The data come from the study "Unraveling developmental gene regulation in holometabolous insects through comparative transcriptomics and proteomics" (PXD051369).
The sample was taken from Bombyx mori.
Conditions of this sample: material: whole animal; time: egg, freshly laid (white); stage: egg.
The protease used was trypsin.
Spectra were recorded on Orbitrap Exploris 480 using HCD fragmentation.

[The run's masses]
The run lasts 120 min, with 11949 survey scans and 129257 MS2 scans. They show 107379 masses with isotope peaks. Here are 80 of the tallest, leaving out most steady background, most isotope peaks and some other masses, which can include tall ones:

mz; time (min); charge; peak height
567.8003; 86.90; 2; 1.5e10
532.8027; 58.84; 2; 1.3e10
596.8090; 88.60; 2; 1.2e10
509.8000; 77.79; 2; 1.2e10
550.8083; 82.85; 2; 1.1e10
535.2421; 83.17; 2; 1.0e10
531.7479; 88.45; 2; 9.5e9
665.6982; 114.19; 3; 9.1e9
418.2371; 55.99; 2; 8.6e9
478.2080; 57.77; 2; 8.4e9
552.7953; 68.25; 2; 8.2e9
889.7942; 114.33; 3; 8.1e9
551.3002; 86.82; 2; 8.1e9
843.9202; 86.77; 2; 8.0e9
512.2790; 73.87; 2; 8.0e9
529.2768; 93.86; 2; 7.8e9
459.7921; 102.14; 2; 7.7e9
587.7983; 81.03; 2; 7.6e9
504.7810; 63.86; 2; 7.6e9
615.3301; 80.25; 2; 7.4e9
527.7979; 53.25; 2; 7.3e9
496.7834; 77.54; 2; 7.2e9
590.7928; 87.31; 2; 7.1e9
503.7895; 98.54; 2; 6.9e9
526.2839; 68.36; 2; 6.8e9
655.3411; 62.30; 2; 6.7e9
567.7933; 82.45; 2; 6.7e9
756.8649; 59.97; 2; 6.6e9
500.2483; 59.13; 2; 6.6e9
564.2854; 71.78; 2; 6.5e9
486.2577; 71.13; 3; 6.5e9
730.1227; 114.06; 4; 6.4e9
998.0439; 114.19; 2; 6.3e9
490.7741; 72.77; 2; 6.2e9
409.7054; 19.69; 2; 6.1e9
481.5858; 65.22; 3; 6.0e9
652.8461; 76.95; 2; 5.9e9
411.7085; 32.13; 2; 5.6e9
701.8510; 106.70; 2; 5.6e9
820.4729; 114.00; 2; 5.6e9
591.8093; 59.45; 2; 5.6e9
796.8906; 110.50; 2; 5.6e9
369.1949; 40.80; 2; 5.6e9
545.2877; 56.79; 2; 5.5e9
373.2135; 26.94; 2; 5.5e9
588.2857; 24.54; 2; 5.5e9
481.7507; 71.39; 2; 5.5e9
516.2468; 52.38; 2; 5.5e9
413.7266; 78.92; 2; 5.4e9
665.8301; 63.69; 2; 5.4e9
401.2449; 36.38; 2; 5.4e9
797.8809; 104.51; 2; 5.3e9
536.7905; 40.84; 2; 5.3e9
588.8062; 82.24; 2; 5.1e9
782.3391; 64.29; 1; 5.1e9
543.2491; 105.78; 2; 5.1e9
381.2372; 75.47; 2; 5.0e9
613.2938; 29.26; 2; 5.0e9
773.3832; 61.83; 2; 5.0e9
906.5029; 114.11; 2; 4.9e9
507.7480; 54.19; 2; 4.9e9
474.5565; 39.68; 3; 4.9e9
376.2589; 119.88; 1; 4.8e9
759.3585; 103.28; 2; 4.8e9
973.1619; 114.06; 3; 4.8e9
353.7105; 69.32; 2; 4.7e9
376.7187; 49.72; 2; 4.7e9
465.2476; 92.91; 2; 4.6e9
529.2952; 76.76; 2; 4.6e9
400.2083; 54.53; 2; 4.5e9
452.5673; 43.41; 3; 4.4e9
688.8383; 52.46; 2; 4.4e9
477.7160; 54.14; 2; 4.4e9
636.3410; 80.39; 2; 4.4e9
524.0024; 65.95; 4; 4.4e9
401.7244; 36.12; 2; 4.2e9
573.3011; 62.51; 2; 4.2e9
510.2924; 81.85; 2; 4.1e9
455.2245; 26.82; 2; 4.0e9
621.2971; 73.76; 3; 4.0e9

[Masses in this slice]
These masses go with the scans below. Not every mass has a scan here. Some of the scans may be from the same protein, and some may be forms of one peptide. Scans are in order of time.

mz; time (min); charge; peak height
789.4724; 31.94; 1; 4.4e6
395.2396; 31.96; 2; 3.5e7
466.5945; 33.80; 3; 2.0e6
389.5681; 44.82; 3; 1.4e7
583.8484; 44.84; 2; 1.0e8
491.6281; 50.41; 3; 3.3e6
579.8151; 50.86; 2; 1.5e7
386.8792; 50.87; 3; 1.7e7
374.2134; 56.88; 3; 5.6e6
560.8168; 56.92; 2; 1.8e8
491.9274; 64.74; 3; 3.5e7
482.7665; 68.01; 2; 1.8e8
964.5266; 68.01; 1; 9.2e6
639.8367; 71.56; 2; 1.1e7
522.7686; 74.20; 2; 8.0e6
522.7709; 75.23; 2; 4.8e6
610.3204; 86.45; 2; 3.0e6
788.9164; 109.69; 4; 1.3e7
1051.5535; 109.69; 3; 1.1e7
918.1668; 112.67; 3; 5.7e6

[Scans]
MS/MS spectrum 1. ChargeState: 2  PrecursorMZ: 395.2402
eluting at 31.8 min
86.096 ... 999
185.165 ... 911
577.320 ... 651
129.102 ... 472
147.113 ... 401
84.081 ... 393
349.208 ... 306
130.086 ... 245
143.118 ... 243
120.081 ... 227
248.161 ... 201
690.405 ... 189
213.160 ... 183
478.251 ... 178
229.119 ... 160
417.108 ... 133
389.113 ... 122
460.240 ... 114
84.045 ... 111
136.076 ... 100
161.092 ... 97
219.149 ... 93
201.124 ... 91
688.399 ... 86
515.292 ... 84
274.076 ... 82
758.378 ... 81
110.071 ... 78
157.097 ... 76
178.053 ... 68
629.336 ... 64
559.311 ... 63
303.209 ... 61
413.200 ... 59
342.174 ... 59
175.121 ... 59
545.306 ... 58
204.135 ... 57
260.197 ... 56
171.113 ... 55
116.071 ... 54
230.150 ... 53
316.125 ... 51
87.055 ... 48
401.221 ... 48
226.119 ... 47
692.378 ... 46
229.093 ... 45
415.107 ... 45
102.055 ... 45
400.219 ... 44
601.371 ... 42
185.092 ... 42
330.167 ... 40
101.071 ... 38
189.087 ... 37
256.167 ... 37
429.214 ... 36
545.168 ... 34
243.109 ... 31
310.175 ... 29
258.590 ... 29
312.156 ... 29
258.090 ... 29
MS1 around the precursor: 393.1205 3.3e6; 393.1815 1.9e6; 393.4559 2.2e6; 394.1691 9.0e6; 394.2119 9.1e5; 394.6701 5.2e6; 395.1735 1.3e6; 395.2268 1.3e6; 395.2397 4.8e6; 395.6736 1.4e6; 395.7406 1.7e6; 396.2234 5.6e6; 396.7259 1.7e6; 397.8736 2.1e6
Candidate: VIVETTK (99%)
Source protein: PLIN (PLIN, B9VTR4)
What each peak is:
84.045 → Imm-E-H2O
84.081 → Imm-K-NH3
86.096 → Imm-L/I
102.055 → Imm-E
129.102 → y(1)-H2O
130.086 → y(1)-NH3
147.113 → y(1)
185.165 → a(2)
201.124 → VE-CO internal
213.160 → b(2)
229.119 → VE internal
230.150 → y(2)-H2O
248.161 → y(2)
312.156 → VET-H2O internal
330.167 → VET internal
349.208 → y(3)
460.240 → y(4)-H2O
478.251 → y(4)
559.311 → y(5)-H2O
577.320 → y(5)
690.405 → y(6)

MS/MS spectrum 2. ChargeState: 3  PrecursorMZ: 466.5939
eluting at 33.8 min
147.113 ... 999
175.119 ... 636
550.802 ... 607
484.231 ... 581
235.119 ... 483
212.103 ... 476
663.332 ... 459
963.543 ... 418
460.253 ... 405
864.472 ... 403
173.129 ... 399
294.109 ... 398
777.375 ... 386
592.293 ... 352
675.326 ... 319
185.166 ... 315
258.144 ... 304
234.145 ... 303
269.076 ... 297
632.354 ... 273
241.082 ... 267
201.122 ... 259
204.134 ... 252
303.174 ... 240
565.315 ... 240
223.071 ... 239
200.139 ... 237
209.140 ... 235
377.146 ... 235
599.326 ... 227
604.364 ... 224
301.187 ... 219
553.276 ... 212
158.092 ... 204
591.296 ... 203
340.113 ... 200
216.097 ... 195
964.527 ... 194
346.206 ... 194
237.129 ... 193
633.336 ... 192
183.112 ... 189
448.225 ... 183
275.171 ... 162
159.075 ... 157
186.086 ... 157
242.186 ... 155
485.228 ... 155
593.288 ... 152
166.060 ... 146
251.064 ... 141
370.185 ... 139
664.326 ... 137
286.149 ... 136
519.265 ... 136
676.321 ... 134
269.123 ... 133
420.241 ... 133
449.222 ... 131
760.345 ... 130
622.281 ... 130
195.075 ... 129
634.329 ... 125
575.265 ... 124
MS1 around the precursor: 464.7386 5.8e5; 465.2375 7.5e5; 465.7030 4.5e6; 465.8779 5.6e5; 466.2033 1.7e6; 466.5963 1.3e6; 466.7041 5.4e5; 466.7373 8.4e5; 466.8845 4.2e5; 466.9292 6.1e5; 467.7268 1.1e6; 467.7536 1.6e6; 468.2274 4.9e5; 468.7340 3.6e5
Candidate: ISPHVNK[Carbamidomethyl]VYGAR (75%)
Source protein: PLIN (PLIN, B9VTR4), if the peptide is right
What each peak is:
158.092 → y(1)-NH3
173.129 → a(2)
175.119 → y(1)
183.112 → b(2)-H2O
201.122 → b(2)
286.149 → y(3)-NH3
303.174 → y(3)
449.222 → y(4)-NH3
550.802 → y(9)^2
565.315 → y(5)
599.326 → y(10)^2
634.329 → y(11)-NH3^2
864.472 → y(7)
963.543 → y(8)

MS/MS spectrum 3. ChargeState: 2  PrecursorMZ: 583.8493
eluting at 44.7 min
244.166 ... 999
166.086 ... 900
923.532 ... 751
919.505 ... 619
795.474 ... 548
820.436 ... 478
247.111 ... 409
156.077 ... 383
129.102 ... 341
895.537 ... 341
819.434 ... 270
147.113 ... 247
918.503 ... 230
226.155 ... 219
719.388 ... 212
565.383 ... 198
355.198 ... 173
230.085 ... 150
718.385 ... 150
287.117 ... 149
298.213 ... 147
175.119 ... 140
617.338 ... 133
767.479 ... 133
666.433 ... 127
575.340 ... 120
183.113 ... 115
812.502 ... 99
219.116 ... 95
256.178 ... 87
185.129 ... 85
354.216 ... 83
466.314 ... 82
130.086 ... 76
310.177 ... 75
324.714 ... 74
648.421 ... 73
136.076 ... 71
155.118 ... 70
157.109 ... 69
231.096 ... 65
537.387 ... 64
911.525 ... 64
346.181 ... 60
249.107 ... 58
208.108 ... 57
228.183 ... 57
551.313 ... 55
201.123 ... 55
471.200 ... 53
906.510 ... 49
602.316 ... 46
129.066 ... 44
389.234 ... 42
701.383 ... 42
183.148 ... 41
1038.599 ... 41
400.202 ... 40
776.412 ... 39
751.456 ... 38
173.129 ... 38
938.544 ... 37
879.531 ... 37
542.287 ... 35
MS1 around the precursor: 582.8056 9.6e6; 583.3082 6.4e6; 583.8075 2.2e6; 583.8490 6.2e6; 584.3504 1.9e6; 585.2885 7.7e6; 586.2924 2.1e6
Candidate: RVPLVTEQPK (99%)
Source protein: PLIN (PLIN, B9VTR4)
What each peak is:
129.102 → y(1)-H2O
130.086 → y(1)-NH3
147.113 → y(1)
226.155 → y(2)-H2O
228.183 → a(2)
244.166 → y(2)
256.178 → b(2)
324.714 → b(6)-H2O^2
354.216 → y(3)-H2O
355.198 → y(3)-NH3
389.234 → b(7)-H2O^2
466.314 → b(4)
537.387 → a(5)
565.383 → b(5)
575.340 → precursor-NH3^2
602.316 → y(5)
648.421 → b(6)-H2O
666.433 → b(6)
701.383 → y(6)
767.479 → a(7)
795.474 → b(7)
895.537 → a(8)
906.510 → b(8)-NH3
911.525 → y(8)
923.532 → b(8)
Probable second peptide in the scan: VM[Oxidation]VTTGGTNLR (2+), giving y(1) 175.119, b(2) 247.111, b(3) 346.181, y(6) 617.338, y(7) 718.385, y(8) 819.434, y(9) 918.503

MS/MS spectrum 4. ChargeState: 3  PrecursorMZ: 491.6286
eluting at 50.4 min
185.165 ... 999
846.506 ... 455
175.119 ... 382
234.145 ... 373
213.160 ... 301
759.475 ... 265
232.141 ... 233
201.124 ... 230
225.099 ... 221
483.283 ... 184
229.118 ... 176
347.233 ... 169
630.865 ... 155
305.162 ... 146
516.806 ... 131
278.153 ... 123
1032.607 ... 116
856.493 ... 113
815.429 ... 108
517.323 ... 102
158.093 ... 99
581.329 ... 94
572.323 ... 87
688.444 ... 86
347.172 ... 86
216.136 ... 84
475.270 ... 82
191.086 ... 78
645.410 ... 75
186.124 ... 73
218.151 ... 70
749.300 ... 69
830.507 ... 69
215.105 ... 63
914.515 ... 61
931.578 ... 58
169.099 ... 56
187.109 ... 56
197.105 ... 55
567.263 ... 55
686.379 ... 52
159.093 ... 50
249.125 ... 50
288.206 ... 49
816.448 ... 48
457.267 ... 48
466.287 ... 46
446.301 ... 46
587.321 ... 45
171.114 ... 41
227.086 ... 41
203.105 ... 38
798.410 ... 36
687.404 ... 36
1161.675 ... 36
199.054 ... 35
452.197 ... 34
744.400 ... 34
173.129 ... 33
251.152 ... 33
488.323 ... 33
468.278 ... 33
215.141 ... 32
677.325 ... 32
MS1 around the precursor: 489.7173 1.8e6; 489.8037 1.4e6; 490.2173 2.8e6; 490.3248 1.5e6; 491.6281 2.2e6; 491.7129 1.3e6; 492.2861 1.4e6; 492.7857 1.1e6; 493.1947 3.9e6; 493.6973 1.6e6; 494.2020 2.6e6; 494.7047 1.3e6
Relative to scan 1, this peptide measures about 683.40 Da heavier. The peaks in common include scan 1's b(2). Shifted by that mass: scan 1's y(1) to 830.507 (y(7) here), y(3) to 1032.607 (y(9) here).
Candidate: VIVETTK[Carbamidomethyl]QAVLSK (70%)
Source protein: PLIN (PLIN, B9VTR4), if the peptide is right
What each peak is:
185.165 → a(2)
213.160 → b(2)
215.141 → y(4)-NH3^2
216.136 → y(2)-H2O
234.145 → y(2)
347.233 → y(3)
446.301 → y(4)
466.287 → y(8)^2
516.806 → y(9)^2
572.323 → y(10)-H2O^2
581.329 → y(10)^2
630.865 → y(11)^2
687.404 → y(12)^2
830.507 → y(7)
1032.607 → y(9)

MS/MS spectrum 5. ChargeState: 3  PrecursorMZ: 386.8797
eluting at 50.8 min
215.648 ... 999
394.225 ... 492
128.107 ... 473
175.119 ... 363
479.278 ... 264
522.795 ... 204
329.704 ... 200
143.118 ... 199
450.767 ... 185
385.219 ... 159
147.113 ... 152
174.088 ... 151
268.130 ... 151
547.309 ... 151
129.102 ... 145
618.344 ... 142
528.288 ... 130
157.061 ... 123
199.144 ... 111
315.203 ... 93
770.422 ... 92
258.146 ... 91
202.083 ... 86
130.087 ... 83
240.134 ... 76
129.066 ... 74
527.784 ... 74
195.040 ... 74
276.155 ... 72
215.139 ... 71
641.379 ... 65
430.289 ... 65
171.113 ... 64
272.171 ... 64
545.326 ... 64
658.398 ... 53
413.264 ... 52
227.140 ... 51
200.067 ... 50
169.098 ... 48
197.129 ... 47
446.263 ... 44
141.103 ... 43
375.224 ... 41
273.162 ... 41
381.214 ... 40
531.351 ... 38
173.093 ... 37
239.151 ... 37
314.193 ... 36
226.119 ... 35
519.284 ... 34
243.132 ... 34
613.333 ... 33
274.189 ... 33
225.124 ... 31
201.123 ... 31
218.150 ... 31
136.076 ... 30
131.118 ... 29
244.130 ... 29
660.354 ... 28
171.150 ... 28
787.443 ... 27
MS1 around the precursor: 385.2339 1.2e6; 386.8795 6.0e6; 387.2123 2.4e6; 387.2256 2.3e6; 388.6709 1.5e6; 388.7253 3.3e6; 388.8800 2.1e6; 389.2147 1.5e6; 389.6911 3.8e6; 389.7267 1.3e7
Candidate: NSGIELDVRR (99%)
Source protein: PLIN (PLIN, B9VTR4)
What each peak is:
143.118 → GI-CO internal
171.113 → GI internal
174.088 → a(2)
175.119 → y(1)
202.083 → b(2)
215.139 → IE-CO internal
215.648 → y(3)^2
225.124 → IE-H2O internal
240.134 → SGI-H2O internal
243.132 → IE internal
258.146 → SGI internal
273.162 → y(4)^2
314.193 → y(2)-NH3
329.704 → y(5)^2
385.219 → y(6)-H2O^2
394.225 → y(6)^2
413.264 → y(3)-NH3
430.289 → y(3)
450.767 → y(7)^2
479.278 → y(8)^2
522.795 → y(9)^2
528.288 → y(4)-NH3
641.379 → y(5)-NH3
658.398 → y(5)
770.422 → y(6)-NH3
787.443 → y(6)

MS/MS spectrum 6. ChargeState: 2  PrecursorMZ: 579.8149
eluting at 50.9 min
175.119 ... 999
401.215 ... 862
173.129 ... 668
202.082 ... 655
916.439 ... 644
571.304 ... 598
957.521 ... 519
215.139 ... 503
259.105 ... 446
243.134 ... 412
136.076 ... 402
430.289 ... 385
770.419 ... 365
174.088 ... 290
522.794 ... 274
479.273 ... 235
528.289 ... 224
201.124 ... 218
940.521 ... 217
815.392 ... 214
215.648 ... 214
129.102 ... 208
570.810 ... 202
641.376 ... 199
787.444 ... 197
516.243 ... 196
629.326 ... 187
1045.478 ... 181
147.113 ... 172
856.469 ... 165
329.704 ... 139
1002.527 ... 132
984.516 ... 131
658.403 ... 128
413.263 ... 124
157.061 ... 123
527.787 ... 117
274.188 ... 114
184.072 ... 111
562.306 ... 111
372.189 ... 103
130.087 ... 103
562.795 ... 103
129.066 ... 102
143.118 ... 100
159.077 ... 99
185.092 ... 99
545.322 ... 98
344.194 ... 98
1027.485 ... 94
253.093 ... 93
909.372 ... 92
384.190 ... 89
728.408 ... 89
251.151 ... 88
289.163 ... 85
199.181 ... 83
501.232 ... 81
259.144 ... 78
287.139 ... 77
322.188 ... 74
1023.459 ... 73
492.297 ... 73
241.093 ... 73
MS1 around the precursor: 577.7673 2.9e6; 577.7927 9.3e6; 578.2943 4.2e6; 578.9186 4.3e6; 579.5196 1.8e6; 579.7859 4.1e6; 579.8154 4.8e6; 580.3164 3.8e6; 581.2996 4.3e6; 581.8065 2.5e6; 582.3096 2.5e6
The same neutral mass as scan 5, in a different charge state and at about the same time. Recurring here: scan 5's b(2), y(1), y(3), y(5), y(5)^2, y(6) and y(9)^2.
Candidate: NSGIELDVRR (99%)
Source protein: PLIN (PLIN, B9VTR4)
What each peak is:
174.088 → a(2)
175.119 → y(1)
184.072 → b(2)-H2O
202.082 → b(2)
241.093 → b(3)-H2O
259.105 → b(3)
329.704 → y(5)^2
344.194 → a(4)
372.189 → b(4)
413.263 → y(3)-NH3
430.289 → y(3)
501.232 → b(5)
522.794 → y(9)^2
528.289 → y(4)-NH3
545.322 → y(4)
570.810 → precursor-H2O^2
571.304 → precursor-NH3^2
641.376 → y(5)-NH3
658.403 → y(5)
770.419 → y(6)-NH3
787.444 → y(6)
940.521 → y(8)-NH3
984.516 → b(9)
Probable second peptide in the scan: IETGELDPER (2+), giving b(2) 243.134, y(3) 401.215, y(4) 516.243, y(5) 629.326, y(7) 815.392, y(8) 916.439, y(9) 1045.478

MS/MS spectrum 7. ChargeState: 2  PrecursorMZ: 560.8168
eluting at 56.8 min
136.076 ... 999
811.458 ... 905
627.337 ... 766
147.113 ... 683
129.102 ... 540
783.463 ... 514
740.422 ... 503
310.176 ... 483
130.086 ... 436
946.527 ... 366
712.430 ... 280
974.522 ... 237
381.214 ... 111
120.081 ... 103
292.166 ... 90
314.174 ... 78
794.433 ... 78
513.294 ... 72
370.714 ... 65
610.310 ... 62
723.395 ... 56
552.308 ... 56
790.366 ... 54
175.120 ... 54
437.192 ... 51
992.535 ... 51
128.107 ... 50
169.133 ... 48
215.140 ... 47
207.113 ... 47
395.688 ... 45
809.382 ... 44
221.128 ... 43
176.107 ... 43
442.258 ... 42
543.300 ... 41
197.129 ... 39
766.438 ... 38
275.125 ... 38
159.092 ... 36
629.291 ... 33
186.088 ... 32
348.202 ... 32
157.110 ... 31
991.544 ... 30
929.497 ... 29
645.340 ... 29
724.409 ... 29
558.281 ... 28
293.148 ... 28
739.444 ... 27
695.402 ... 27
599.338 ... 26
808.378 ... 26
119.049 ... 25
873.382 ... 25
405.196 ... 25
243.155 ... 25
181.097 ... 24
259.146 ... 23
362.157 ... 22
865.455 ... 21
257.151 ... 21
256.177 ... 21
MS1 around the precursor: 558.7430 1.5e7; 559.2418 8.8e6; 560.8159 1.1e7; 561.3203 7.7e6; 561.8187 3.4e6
Candidate: RVWANLAYK (99%)
Source protein: PLIN (PLIN, B9VTR4)
What each peak is:
129.102 → y(1)-H2O
130.086 → y(1)-NH3
136.076 → Imm-Y
147.113 → y(1)
159.092 → Imm-W
186.088 → AN internal
256.177 → b(2)
257.151 → b(4)^2
292.166 → y(2)-H2O
293.148 → y(2)-NH3
310.176 → y(2)
314.174 → b(5)^2
370.714 → b(6)^2
381.214 → y(3)
442.258 → b(3)
513.294 → b(4)
552.308 → precursor-NH3^2
599.338 → a(5)
610.310 → b(5)-NH3
627.337 → b(5)
712.430 → a(6)
723.395 → b(6)-NH3
740.422 → b(6)
783.463 → a(7)
794.433 → b(7)-NH3
811.458 → b(7)
865.455 → y(7)
946.527 → a(8)
974.522 → b(8)

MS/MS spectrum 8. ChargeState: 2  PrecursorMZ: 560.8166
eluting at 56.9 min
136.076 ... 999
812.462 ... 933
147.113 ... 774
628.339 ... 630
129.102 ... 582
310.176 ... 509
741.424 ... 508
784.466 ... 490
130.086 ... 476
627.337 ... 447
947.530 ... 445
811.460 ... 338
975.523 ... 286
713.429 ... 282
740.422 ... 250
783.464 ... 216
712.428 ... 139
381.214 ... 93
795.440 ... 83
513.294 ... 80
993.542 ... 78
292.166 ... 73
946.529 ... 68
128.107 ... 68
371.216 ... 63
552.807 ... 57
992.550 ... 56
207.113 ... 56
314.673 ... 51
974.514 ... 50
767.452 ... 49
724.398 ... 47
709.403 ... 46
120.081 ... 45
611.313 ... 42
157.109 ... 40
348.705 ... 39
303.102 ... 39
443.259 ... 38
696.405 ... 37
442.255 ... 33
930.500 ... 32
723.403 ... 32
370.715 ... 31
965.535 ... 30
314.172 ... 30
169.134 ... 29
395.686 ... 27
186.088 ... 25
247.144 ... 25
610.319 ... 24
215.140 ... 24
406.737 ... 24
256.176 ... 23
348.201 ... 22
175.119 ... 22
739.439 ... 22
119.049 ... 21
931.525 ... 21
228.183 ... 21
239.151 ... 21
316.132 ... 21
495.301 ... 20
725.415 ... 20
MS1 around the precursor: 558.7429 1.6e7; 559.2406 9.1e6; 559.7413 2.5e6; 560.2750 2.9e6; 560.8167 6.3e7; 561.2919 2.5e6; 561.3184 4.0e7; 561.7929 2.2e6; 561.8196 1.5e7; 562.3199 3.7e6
The same precursor as scan 7 and at about the same time. Shared peaks include scan 7's b(5)^2, b(6), b(6)^2, b(7), b(8), y(1), y(2) and y(3).
Candidate: RVWANLAYK (99%)
Source protein: PLIN (PLIN, B9VTR4)
What each peak is:
129.102 → y(1)-H2O
130.086 → y(1)-NH3
136.076 → Imm-Y
147.113 → y(1)
186.088 → AN internal
228.183 → a(2)
239.151 → b(2)-NH3
256.176 → b(2)
292.166 → y(2)-H2O
310.176 → y(2)
314.172 → b(5)^2
370.715 → b(6)^2
381.214 → y(3)
442.255 → b(3)
513.294 → b(4)
627.337 → b(5)
712.428 → a(6)
740.422 → b(6)
783.464 → a(7)
811.460 → b(7)
946.529 → a(8)
974.514 → b(8)

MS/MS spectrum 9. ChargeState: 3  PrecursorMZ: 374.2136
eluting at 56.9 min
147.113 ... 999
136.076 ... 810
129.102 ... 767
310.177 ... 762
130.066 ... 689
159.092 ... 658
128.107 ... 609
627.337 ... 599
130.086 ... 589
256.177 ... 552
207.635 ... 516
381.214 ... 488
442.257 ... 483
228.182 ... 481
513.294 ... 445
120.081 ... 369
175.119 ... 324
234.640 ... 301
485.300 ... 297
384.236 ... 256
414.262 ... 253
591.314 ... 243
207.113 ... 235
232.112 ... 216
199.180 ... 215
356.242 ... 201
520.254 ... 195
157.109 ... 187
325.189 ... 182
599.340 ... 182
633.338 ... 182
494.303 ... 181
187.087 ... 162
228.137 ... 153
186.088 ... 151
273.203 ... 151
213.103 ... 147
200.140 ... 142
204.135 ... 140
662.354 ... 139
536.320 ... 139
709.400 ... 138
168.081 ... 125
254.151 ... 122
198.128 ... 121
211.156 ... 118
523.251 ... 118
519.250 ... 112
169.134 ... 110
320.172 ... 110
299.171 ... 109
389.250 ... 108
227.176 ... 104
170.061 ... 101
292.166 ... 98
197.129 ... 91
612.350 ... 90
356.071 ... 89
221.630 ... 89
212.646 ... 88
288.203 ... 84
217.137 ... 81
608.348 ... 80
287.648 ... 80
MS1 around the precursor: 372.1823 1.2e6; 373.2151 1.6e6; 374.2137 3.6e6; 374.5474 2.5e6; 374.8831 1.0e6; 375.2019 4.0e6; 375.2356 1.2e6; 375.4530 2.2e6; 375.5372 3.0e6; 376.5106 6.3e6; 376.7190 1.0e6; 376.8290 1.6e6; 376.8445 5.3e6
Same neutral mass as scan 7, at another charge and at about the same time. Recurring here: that scan's b(2), b(3), b(4), b(5), y(1), y(2) and y(3).
Candidate: RVWANLAYK (99%)
Source protein: PLIN (PLIN, B9VTR4)
What each peak is:
120.081 → b(2)-NH3^2
129.102 → y(1)-H2O
130.086 → y(1)-NH3
136.076 → Imm-Y
147.113 → y(1)
159.092 → Imm-W
186.088 → AN internal
200.140 → NL-CO internal
221.630 → b(3)^2
228.137 → NL internal
228.182 → a(2)
256.177 → b(2)
292.166 → y(2)-H2O
299.171 → ANL internal
310.177 → y(2)
381.214 → y(3)
414.262 → a(3)
442.257 → b(3)
485.300 → a(4)
494.303 → y(4)
513.294 → b(4)
591.314 → y(5)-NH3
599.340 → a(5)
627.337 → b(5)
662.354 → y(6)-NH3

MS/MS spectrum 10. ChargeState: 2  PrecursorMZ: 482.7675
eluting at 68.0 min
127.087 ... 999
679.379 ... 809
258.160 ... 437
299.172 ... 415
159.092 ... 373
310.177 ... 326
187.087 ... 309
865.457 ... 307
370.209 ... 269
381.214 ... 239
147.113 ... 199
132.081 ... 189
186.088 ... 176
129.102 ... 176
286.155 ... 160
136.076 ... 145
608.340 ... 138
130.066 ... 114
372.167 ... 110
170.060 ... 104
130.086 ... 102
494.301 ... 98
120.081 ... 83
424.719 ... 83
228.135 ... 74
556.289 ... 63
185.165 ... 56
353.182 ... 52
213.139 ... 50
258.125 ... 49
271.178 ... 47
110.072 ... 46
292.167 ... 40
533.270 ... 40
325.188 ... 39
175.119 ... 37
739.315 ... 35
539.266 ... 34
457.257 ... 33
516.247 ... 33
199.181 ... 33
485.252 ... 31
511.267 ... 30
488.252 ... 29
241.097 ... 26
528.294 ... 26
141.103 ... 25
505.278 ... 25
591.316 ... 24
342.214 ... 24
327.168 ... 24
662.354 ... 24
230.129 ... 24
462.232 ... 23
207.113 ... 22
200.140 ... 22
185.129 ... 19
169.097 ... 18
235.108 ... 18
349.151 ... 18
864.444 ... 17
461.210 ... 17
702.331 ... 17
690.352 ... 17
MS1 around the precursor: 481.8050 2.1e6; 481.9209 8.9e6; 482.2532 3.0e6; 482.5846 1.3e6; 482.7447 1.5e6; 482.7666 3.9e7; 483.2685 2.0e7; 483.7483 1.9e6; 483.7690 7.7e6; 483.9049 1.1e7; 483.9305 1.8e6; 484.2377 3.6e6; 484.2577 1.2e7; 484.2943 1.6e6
Compared with scan 8, the neutral mass is about 156.10 Da lighter. Recurring here: that scan's y(1), y(2) and y(3). Moved by the same mass: scan 8's b(3) to 286.155 (b(2) here).
Candidate: VWANLAYK (99%)
Source protein: PLIN (PLIN, B9VTR4)
What each peak is:
129.102 → y(1)-H2O
130.086 → y(1)-NH3
136.076 → Imm-Y
147.113 → y(1)
159.092 → Imm-W
185.129 → LA internal
186.088 → AN internal
200.140 → NL-CO internal
207.113 → AY-CO internal
228.135 → NL internal
230.129 → WA-CO internal
235.108 → AY internal
258.125 → WA internal
258.160 → a(2)
286.155 → b(2)
292.167 → y(2)-H2O
299.172 → ANL internal
310.177 → y(2)
370.209 → ANLA internal
372.167 → WAN internal
381.214 → y(3)
424.719 → y(7)-NH3^2
462.232 → NLAY internal
485.252 → WANL internal
494.301 → y(4)
591.316 → y(5)-NH3
608.340 → y(5)
662.354 → y(6)-NH3
679.379 → y(6)
865.457 → y(7)

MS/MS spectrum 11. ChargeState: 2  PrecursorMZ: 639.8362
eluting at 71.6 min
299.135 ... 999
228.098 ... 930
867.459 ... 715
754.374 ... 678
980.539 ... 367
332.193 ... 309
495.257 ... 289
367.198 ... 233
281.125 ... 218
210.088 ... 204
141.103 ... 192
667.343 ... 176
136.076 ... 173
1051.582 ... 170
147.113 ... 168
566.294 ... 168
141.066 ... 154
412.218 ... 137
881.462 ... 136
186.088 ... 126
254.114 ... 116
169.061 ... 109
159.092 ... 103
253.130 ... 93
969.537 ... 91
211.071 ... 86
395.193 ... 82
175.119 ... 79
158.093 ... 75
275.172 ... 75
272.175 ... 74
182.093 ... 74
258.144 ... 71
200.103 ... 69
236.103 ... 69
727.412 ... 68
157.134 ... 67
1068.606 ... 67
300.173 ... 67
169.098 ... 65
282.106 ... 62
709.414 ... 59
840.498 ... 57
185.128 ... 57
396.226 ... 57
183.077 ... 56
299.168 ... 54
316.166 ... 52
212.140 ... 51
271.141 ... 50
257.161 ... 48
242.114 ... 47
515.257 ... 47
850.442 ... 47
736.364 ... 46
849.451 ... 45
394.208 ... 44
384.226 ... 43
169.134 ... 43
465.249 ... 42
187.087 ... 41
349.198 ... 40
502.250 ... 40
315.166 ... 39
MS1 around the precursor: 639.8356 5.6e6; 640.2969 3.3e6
Candidate: [Acetyl]-ANALLSTAYGQK (55%)
Source protein: PLIN (PLIN, B9VTR4), if the peptide is right
What each peak is:
136.076 → Imm-Y
147.113 → y(1)
157.134 → AL-CO internal
158.093 → NA-CO internal
185.128 → AL internal
186.088 → NA internal
200.103 → a(2)
210.088 → b(2)-H2O
211.071 → b(2)-NH3
228.098 → b(2)
257.161 → y(2)-H2O
258.144 → y(2)-NH3
271.141 → a(3)
275.172 → y(2)
281.125 → b(3)-H2O
282.106 → b(3)-NH3
299.135 → b(3)
315.166 → y(3)-NH3
332.193 → y(3)
384.226 → a(4)
394.208 → b(4)-H2O
395.193 → b(4)-NH3
412.218 → b(4)
495.257 → y(4)
566.294 → y(5)
667.343 → y(6)
736.364 → y(7)-H2O
754.374 → y(7)
849.451 → y(8)-H2O
867.459 → y(8)
980.539 → y(9)
1051.582 → y(10)

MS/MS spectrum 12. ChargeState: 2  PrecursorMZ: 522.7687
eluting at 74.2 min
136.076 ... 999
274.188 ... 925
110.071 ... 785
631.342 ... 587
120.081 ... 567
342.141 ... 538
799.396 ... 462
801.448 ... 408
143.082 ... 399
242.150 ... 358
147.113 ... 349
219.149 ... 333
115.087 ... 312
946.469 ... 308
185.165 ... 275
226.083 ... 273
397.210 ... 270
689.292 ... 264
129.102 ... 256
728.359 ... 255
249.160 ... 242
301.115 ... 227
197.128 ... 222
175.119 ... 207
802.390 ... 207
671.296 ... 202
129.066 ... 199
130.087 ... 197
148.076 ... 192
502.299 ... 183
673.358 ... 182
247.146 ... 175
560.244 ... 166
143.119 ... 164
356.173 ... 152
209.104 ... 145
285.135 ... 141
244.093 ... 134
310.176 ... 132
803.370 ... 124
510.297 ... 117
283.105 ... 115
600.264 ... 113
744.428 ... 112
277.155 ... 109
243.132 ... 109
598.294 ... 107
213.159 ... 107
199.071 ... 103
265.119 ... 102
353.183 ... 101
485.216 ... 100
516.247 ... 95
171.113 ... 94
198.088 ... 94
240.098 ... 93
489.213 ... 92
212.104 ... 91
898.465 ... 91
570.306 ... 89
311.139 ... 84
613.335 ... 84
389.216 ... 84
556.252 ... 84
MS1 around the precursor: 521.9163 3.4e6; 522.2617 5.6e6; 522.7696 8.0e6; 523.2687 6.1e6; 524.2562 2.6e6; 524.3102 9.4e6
Candidate: [Acetyl]-NSGIELDVR (80%)
Source protein: PLIN (PLIN, B9VTR4), if the peptide is right
What each peak is:
129.066 → a(1)
175.119 → y(1)
226.083 → b(2)-H2O
244.093 → b(2)
274.188 → y(2)
283.105 → b(3)-H2O
301.115 → b(3)
389.216 → y(3)
502.299 → y(4)
613.335 → y(5)-H2O
631.342 → y(5)
744.428 → y(6)
801.448 → y(7)

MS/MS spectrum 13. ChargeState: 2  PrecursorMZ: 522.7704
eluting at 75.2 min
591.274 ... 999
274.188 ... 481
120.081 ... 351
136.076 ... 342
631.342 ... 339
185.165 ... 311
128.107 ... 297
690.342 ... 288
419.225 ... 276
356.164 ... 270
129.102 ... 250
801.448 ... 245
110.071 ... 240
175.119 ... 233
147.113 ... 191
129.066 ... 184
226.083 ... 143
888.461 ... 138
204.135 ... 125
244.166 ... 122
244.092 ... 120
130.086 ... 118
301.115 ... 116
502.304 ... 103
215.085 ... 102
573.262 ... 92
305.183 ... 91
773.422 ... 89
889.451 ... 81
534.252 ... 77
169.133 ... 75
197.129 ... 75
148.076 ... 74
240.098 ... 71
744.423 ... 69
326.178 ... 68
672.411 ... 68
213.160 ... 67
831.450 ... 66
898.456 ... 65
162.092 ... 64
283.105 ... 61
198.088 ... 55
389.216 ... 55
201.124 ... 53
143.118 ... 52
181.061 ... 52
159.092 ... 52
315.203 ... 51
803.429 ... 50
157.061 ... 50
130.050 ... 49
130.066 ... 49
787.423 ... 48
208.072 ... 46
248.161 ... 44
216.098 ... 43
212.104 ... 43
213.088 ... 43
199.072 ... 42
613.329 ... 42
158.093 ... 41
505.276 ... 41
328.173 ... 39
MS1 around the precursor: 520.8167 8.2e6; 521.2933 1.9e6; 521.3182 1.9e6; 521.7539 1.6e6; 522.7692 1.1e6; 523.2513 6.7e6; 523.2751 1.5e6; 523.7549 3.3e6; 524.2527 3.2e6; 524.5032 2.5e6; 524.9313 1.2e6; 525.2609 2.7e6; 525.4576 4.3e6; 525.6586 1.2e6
Candidate: [Acetyl]-NSGIELDVR (90%)
Source protein: PLIN (PLIN, B9VTR4)
What each peak is:
129.066 → a(1)
157.061 → b(1)
158.093 → y(1)-NH3
175.119 → y(1)
216.098 → a(2)
226.083 → b(2)-H2O
244.092 → b(2)
274.188 → y(2)
283.105 → b(3)-H2O
301.115 → b(3)
389.216 → y(3)
502.304 → y(4)
613.329 → y(5)-H2O
631.342 → y(5)
744.423 → y(6)
801.448 → y(7)

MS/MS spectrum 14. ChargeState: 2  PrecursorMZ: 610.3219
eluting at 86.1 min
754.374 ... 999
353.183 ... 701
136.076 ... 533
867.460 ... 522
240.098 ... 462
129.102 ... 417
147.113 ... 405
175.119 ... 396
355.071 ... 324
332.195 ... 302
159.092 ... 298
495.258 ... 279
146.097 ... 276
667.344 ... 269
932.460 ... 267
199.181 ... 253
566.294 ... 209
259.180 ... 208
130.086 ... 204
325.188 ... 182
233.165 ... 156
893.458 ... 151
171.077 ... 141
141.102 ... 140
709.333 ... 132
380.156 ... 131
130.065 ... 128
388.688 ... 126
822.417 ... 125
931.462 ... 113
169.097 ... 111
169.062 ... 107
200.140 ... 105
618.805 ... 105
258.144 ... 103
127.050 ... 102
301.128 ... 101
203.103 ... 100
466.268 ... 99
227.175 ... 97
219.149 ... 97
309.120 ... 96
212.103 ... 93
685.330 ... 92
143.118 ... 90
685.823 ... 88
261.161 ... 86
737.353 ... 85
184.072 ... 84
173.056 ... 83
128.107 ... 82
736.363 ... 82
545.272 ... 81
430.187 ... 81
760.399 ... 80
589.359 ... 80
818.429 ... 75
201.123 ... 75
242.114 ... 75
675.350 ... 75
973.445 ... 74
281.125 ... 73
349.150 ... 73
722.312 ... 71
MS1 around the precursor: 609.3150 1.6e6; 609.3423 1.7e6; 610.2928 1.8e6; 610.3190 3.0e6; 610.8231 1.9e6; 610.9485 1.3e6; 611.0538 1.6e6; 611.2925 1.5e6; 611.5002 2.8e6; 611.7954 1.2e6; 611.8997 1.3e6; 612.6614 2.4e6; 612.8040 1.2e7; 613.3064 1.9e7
Candidate: AN[Ammonia-loss]ALLSTAYGQK (70%)
Source protein: PLIN (PLIN, B9VTR4), if the peptide is right
What each peak is:
129.102 → y(1)-H2O
130.086 → y(1)-NH3
136.076 → Imm-Y
147.113 → y(1)
169.062 → b(2)
199.181 → LL-CO internal
201.123 → LS internal
212.103 → a(3)
227.175 → LL internal
240.098 → b(3)
258.144 → y(2)-NH3
325.188 → a(4)
332.195 → y(3)
349.150 → YGQ internal
353.183 → b(4)
466.268 → b(5)
495.258 → y(4)
566.294 → y(5)
667.344 → y(6)
736.363 → y(7)-H2O
737.353 → y(7)-NH3
754.374 → y(7)
867.460 → y(8)

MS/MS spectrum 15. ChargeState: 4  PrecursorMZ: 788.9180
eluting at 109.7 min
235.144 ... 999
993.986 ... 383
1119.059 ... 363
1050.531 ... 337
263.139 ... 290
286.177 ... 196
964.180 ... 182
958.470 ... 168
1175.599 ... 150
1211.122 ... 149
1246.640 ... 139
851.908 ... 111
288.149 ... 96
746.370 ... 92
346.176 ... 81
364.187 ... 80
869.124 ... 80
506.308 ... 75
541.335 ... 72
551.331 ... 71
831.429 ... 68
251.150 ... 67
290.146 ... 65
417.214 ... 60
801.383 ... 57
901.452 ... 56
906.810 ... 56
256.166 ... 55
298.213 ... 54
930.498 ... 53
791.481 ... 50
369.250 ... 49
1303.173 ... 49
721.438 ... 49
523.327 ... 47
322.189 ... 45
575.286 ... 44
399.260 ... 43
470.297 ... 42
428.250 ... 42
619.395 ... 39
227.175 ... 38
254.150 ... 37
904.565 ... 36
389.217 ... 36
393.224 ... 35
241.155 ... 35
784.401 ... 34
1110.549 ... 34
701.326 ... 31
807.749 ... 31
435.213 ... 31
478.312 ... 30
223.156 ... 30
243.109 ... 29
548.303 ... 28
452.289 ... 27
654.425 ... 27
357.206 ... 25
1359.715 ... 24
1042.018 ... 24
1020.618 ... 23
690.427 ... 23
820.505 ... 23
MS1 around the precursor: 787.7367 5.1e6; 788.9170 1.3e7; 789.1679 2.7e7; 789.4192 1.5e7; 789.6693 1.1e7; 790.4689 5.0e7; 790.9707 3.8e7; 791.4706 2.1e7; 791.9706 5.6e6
Candidate: YVTALLAALHLANVTSLQQQQQADREDR (99%)
Source protein: PLIN (PLIN, B9VTR4)
What each peak is:
223.156 → LH-CO internal
227.175 → LL internal
235.144 → a(2)
251.150 → LH internal
256.166 → LAA internal
263.139 → b(2)
286.177 → TAL internal
288.149 → y(4)^2
290.146 → y(2)
298.213 → ALL internal
322.189 → ALH internal
346.176 → b(3)-H2O
364.187 → b(3)
369.250 → ALLA internal
393.224 → AALH internal
399.260 → TALL internal
417.214 → b(4)-H2O
548.303 → b(5)
575.286 → y(4)
701.326 → y(11)^2
746.370 → y(19)^3
784.401 → precursor-H2O^4
801.383 → y(13)^2
807.749 → y(21)^3
831.429 → y(22)^3
851.908 → y(14)^2
869.124 → y(23)^3
901.452 → y(15)^2
906.810 → y(24)^3
930.498 → y(25)^3
958.470 → y(16)^2
964.180 → y(26)^3
993.986 → y(17)^2
1042.018 → y(18)-NH3^2
1050.531 → y(18)^2
1110.549 → y(19)-NH3^2
1119.059 → y(19)^2
1175.599 → y(20)^2
1211.122 → y(21)^2
1246.640 → y(22)^2
1303.173 → y(23)^2
1359.715 → y(24)^2

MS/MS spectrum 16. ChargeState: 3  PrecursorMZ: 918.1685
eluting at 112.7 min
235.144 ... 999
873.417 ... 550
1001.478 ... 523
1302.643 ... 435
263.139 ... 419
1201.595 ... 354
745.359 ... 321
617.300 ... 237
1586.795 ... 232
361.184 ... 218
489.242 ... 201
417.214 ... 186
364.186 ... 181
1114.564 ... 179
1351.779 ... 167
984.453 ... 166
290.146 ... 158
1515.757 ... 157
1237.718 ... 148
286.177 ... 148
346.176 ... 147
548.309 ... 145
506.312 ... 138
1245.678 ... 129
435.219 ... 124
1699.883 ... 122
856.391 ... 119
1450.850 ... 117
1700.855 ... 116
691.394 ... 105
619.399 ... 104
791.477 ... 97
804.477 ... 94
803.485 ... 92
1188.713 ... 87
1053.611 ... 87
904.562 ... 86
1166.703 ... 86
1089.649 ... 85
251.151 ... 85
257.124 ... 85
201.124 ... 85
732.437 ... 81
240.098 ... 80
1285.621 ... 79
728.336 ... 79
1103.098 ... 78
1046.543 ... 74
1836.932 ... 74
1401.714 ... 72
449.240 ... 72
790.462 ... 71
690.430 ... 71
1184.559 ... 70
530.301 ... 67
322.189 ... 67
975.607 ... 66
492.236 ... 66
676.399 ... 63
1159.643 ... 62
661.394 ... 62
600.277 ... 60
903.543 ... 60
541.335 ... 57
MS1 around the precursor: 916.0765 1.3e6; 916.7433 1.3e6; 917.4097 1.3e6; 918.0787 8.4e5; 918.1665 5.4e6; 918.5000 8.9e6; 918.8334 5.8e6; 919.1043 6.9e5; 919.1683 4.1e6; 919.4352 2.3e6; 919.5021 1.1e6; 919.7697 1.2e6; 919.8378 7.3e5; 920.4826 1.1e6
Compared with scan 15, the neutral mass is about 400.16 Da lighter. Recurring here: scan 15's b(2), b(3), b(5) and y(2). Shifted by that mass, divided by the ion's charge: that scan's y(22)^2 to 1046.543 (y(19)^2 here), y(23)^2 to 1103.098 (y(20)^2 here), y(24)^2 to 1159.643 (y(21)^2 here).
Candidate: YVTALLAALHLANVTSLQQQQQADR (90%)
Source protein: PLIN (PLIN, B9VTR4)
What each peak is:
201.124 → VT internal
235.144 → a(2)
251.151 → LH internal
257.124 → QQ internal
263.139 → b(2)
286.177 → TAL internal
290.146 → y(2)
322.189 → ALH internal
346.176 → b(3)-H2O
361.184 → y(3)
364.186 → b(3)
417.214 → b(4)-H2O
435.219 → b(4)
489.242 → y(4)
492.236 → y(8)-H2O^2
530.301 → b(5)-H2O
548.309 → b(5)
600.277 → y(5)-NH3
617.300 → y(5)
661.394 → b(6)
676.399 → b(13)^2
728.336 → y(6)-NH3
732.437 → b(7)
745.359 → y(6)
856.391 → y(7)-NH3
873.417 → y(7)
984.453 → y(8)-NH3
1001.478 → y(8)
1046.543 → y(19)^2
1053.611 → b(10)
1103.098 → y(20)^2
1114.564 → y(9)
1159.643 → y(21)^2
1166.703 → b(11)
1184.559 → y(10)-NH3
1201.595 → y(10)
1237.718 → b(12)
1245.678 → y(23)^2
1285.621 → y(11)-NH3
1302.643 → y(11)
1351.779 → b(13)
1401.714 → y(12)
1450.850 → b(14)
1515.757 → y(13)
1586.795 → y(14)
1699.883 → y(15)
1836.932 → y(16)

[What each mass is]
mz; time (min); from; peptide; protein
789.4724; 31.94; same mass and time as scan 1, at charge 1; VIVETTK; PLIN
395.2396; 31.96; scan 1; VIVETTK; PLIN
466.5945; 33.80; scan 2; ISPHVNK[Carbamidomethyl]VYGAR (uncertain); PLIN, if the peptide is right
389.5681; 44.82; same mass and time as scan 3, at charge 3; RVPLVTEQPK; PLIN
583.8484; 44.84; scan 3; RVPLVTEQPK; PLIN
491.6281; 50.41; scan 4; VIVETTK[Carbamidomethyl]QAVLSK (uncertain); PLIN, if the peptide is right
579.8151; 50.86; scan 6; NSGIELDVRR; PLIN
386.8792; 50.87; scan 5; NSGIELDVRR; PLIN
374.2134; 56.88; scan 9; RVWANLAYK; PLIN
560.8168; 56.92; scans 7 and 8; RVWANLAYK; PLIN
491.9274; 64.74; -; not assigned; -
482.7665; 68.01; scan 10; VWANLAYK; PLIN
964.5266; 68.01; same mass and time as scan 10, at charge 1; VWANLAYK; PLIN
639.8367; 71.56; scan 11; [Acetyl]-ANALLSTAYGQK (uncertain); PLIN, if the peptide is right
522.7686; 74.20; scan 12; [Acetyl]-NSGIELDVR (uncertain); PLIN, if the peptide is right
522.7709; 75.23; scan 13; [Acetyl]-NSGIELDVR; PLIN
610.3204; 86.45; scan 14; AN[Ammonia-loss]ALLSTAYGQK (uncertain); PLIN, if the peptide is right
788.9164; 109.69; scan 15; YVTALLAALHLANVTSLQQQQQADREDR; PLIN
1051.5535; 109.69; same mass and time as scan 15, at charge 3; YVTALLAALHLANVTSLQQQQQADREDR; PLIN
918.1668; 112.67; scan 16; YVTALLAALHLANVTSLQQQQQADR; PLIN

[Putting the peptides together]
- Scans 1, 3, 5, 6, 7, 8, 9, 10, 13, 15 and 16: 8 peptides of PLIN (PLIN, B9VTR4). These scans cover residues 91-107, 212-220 and 226-263 of its 305 residues. Scans 2, 4, 11, 12 and 14 may belong here too.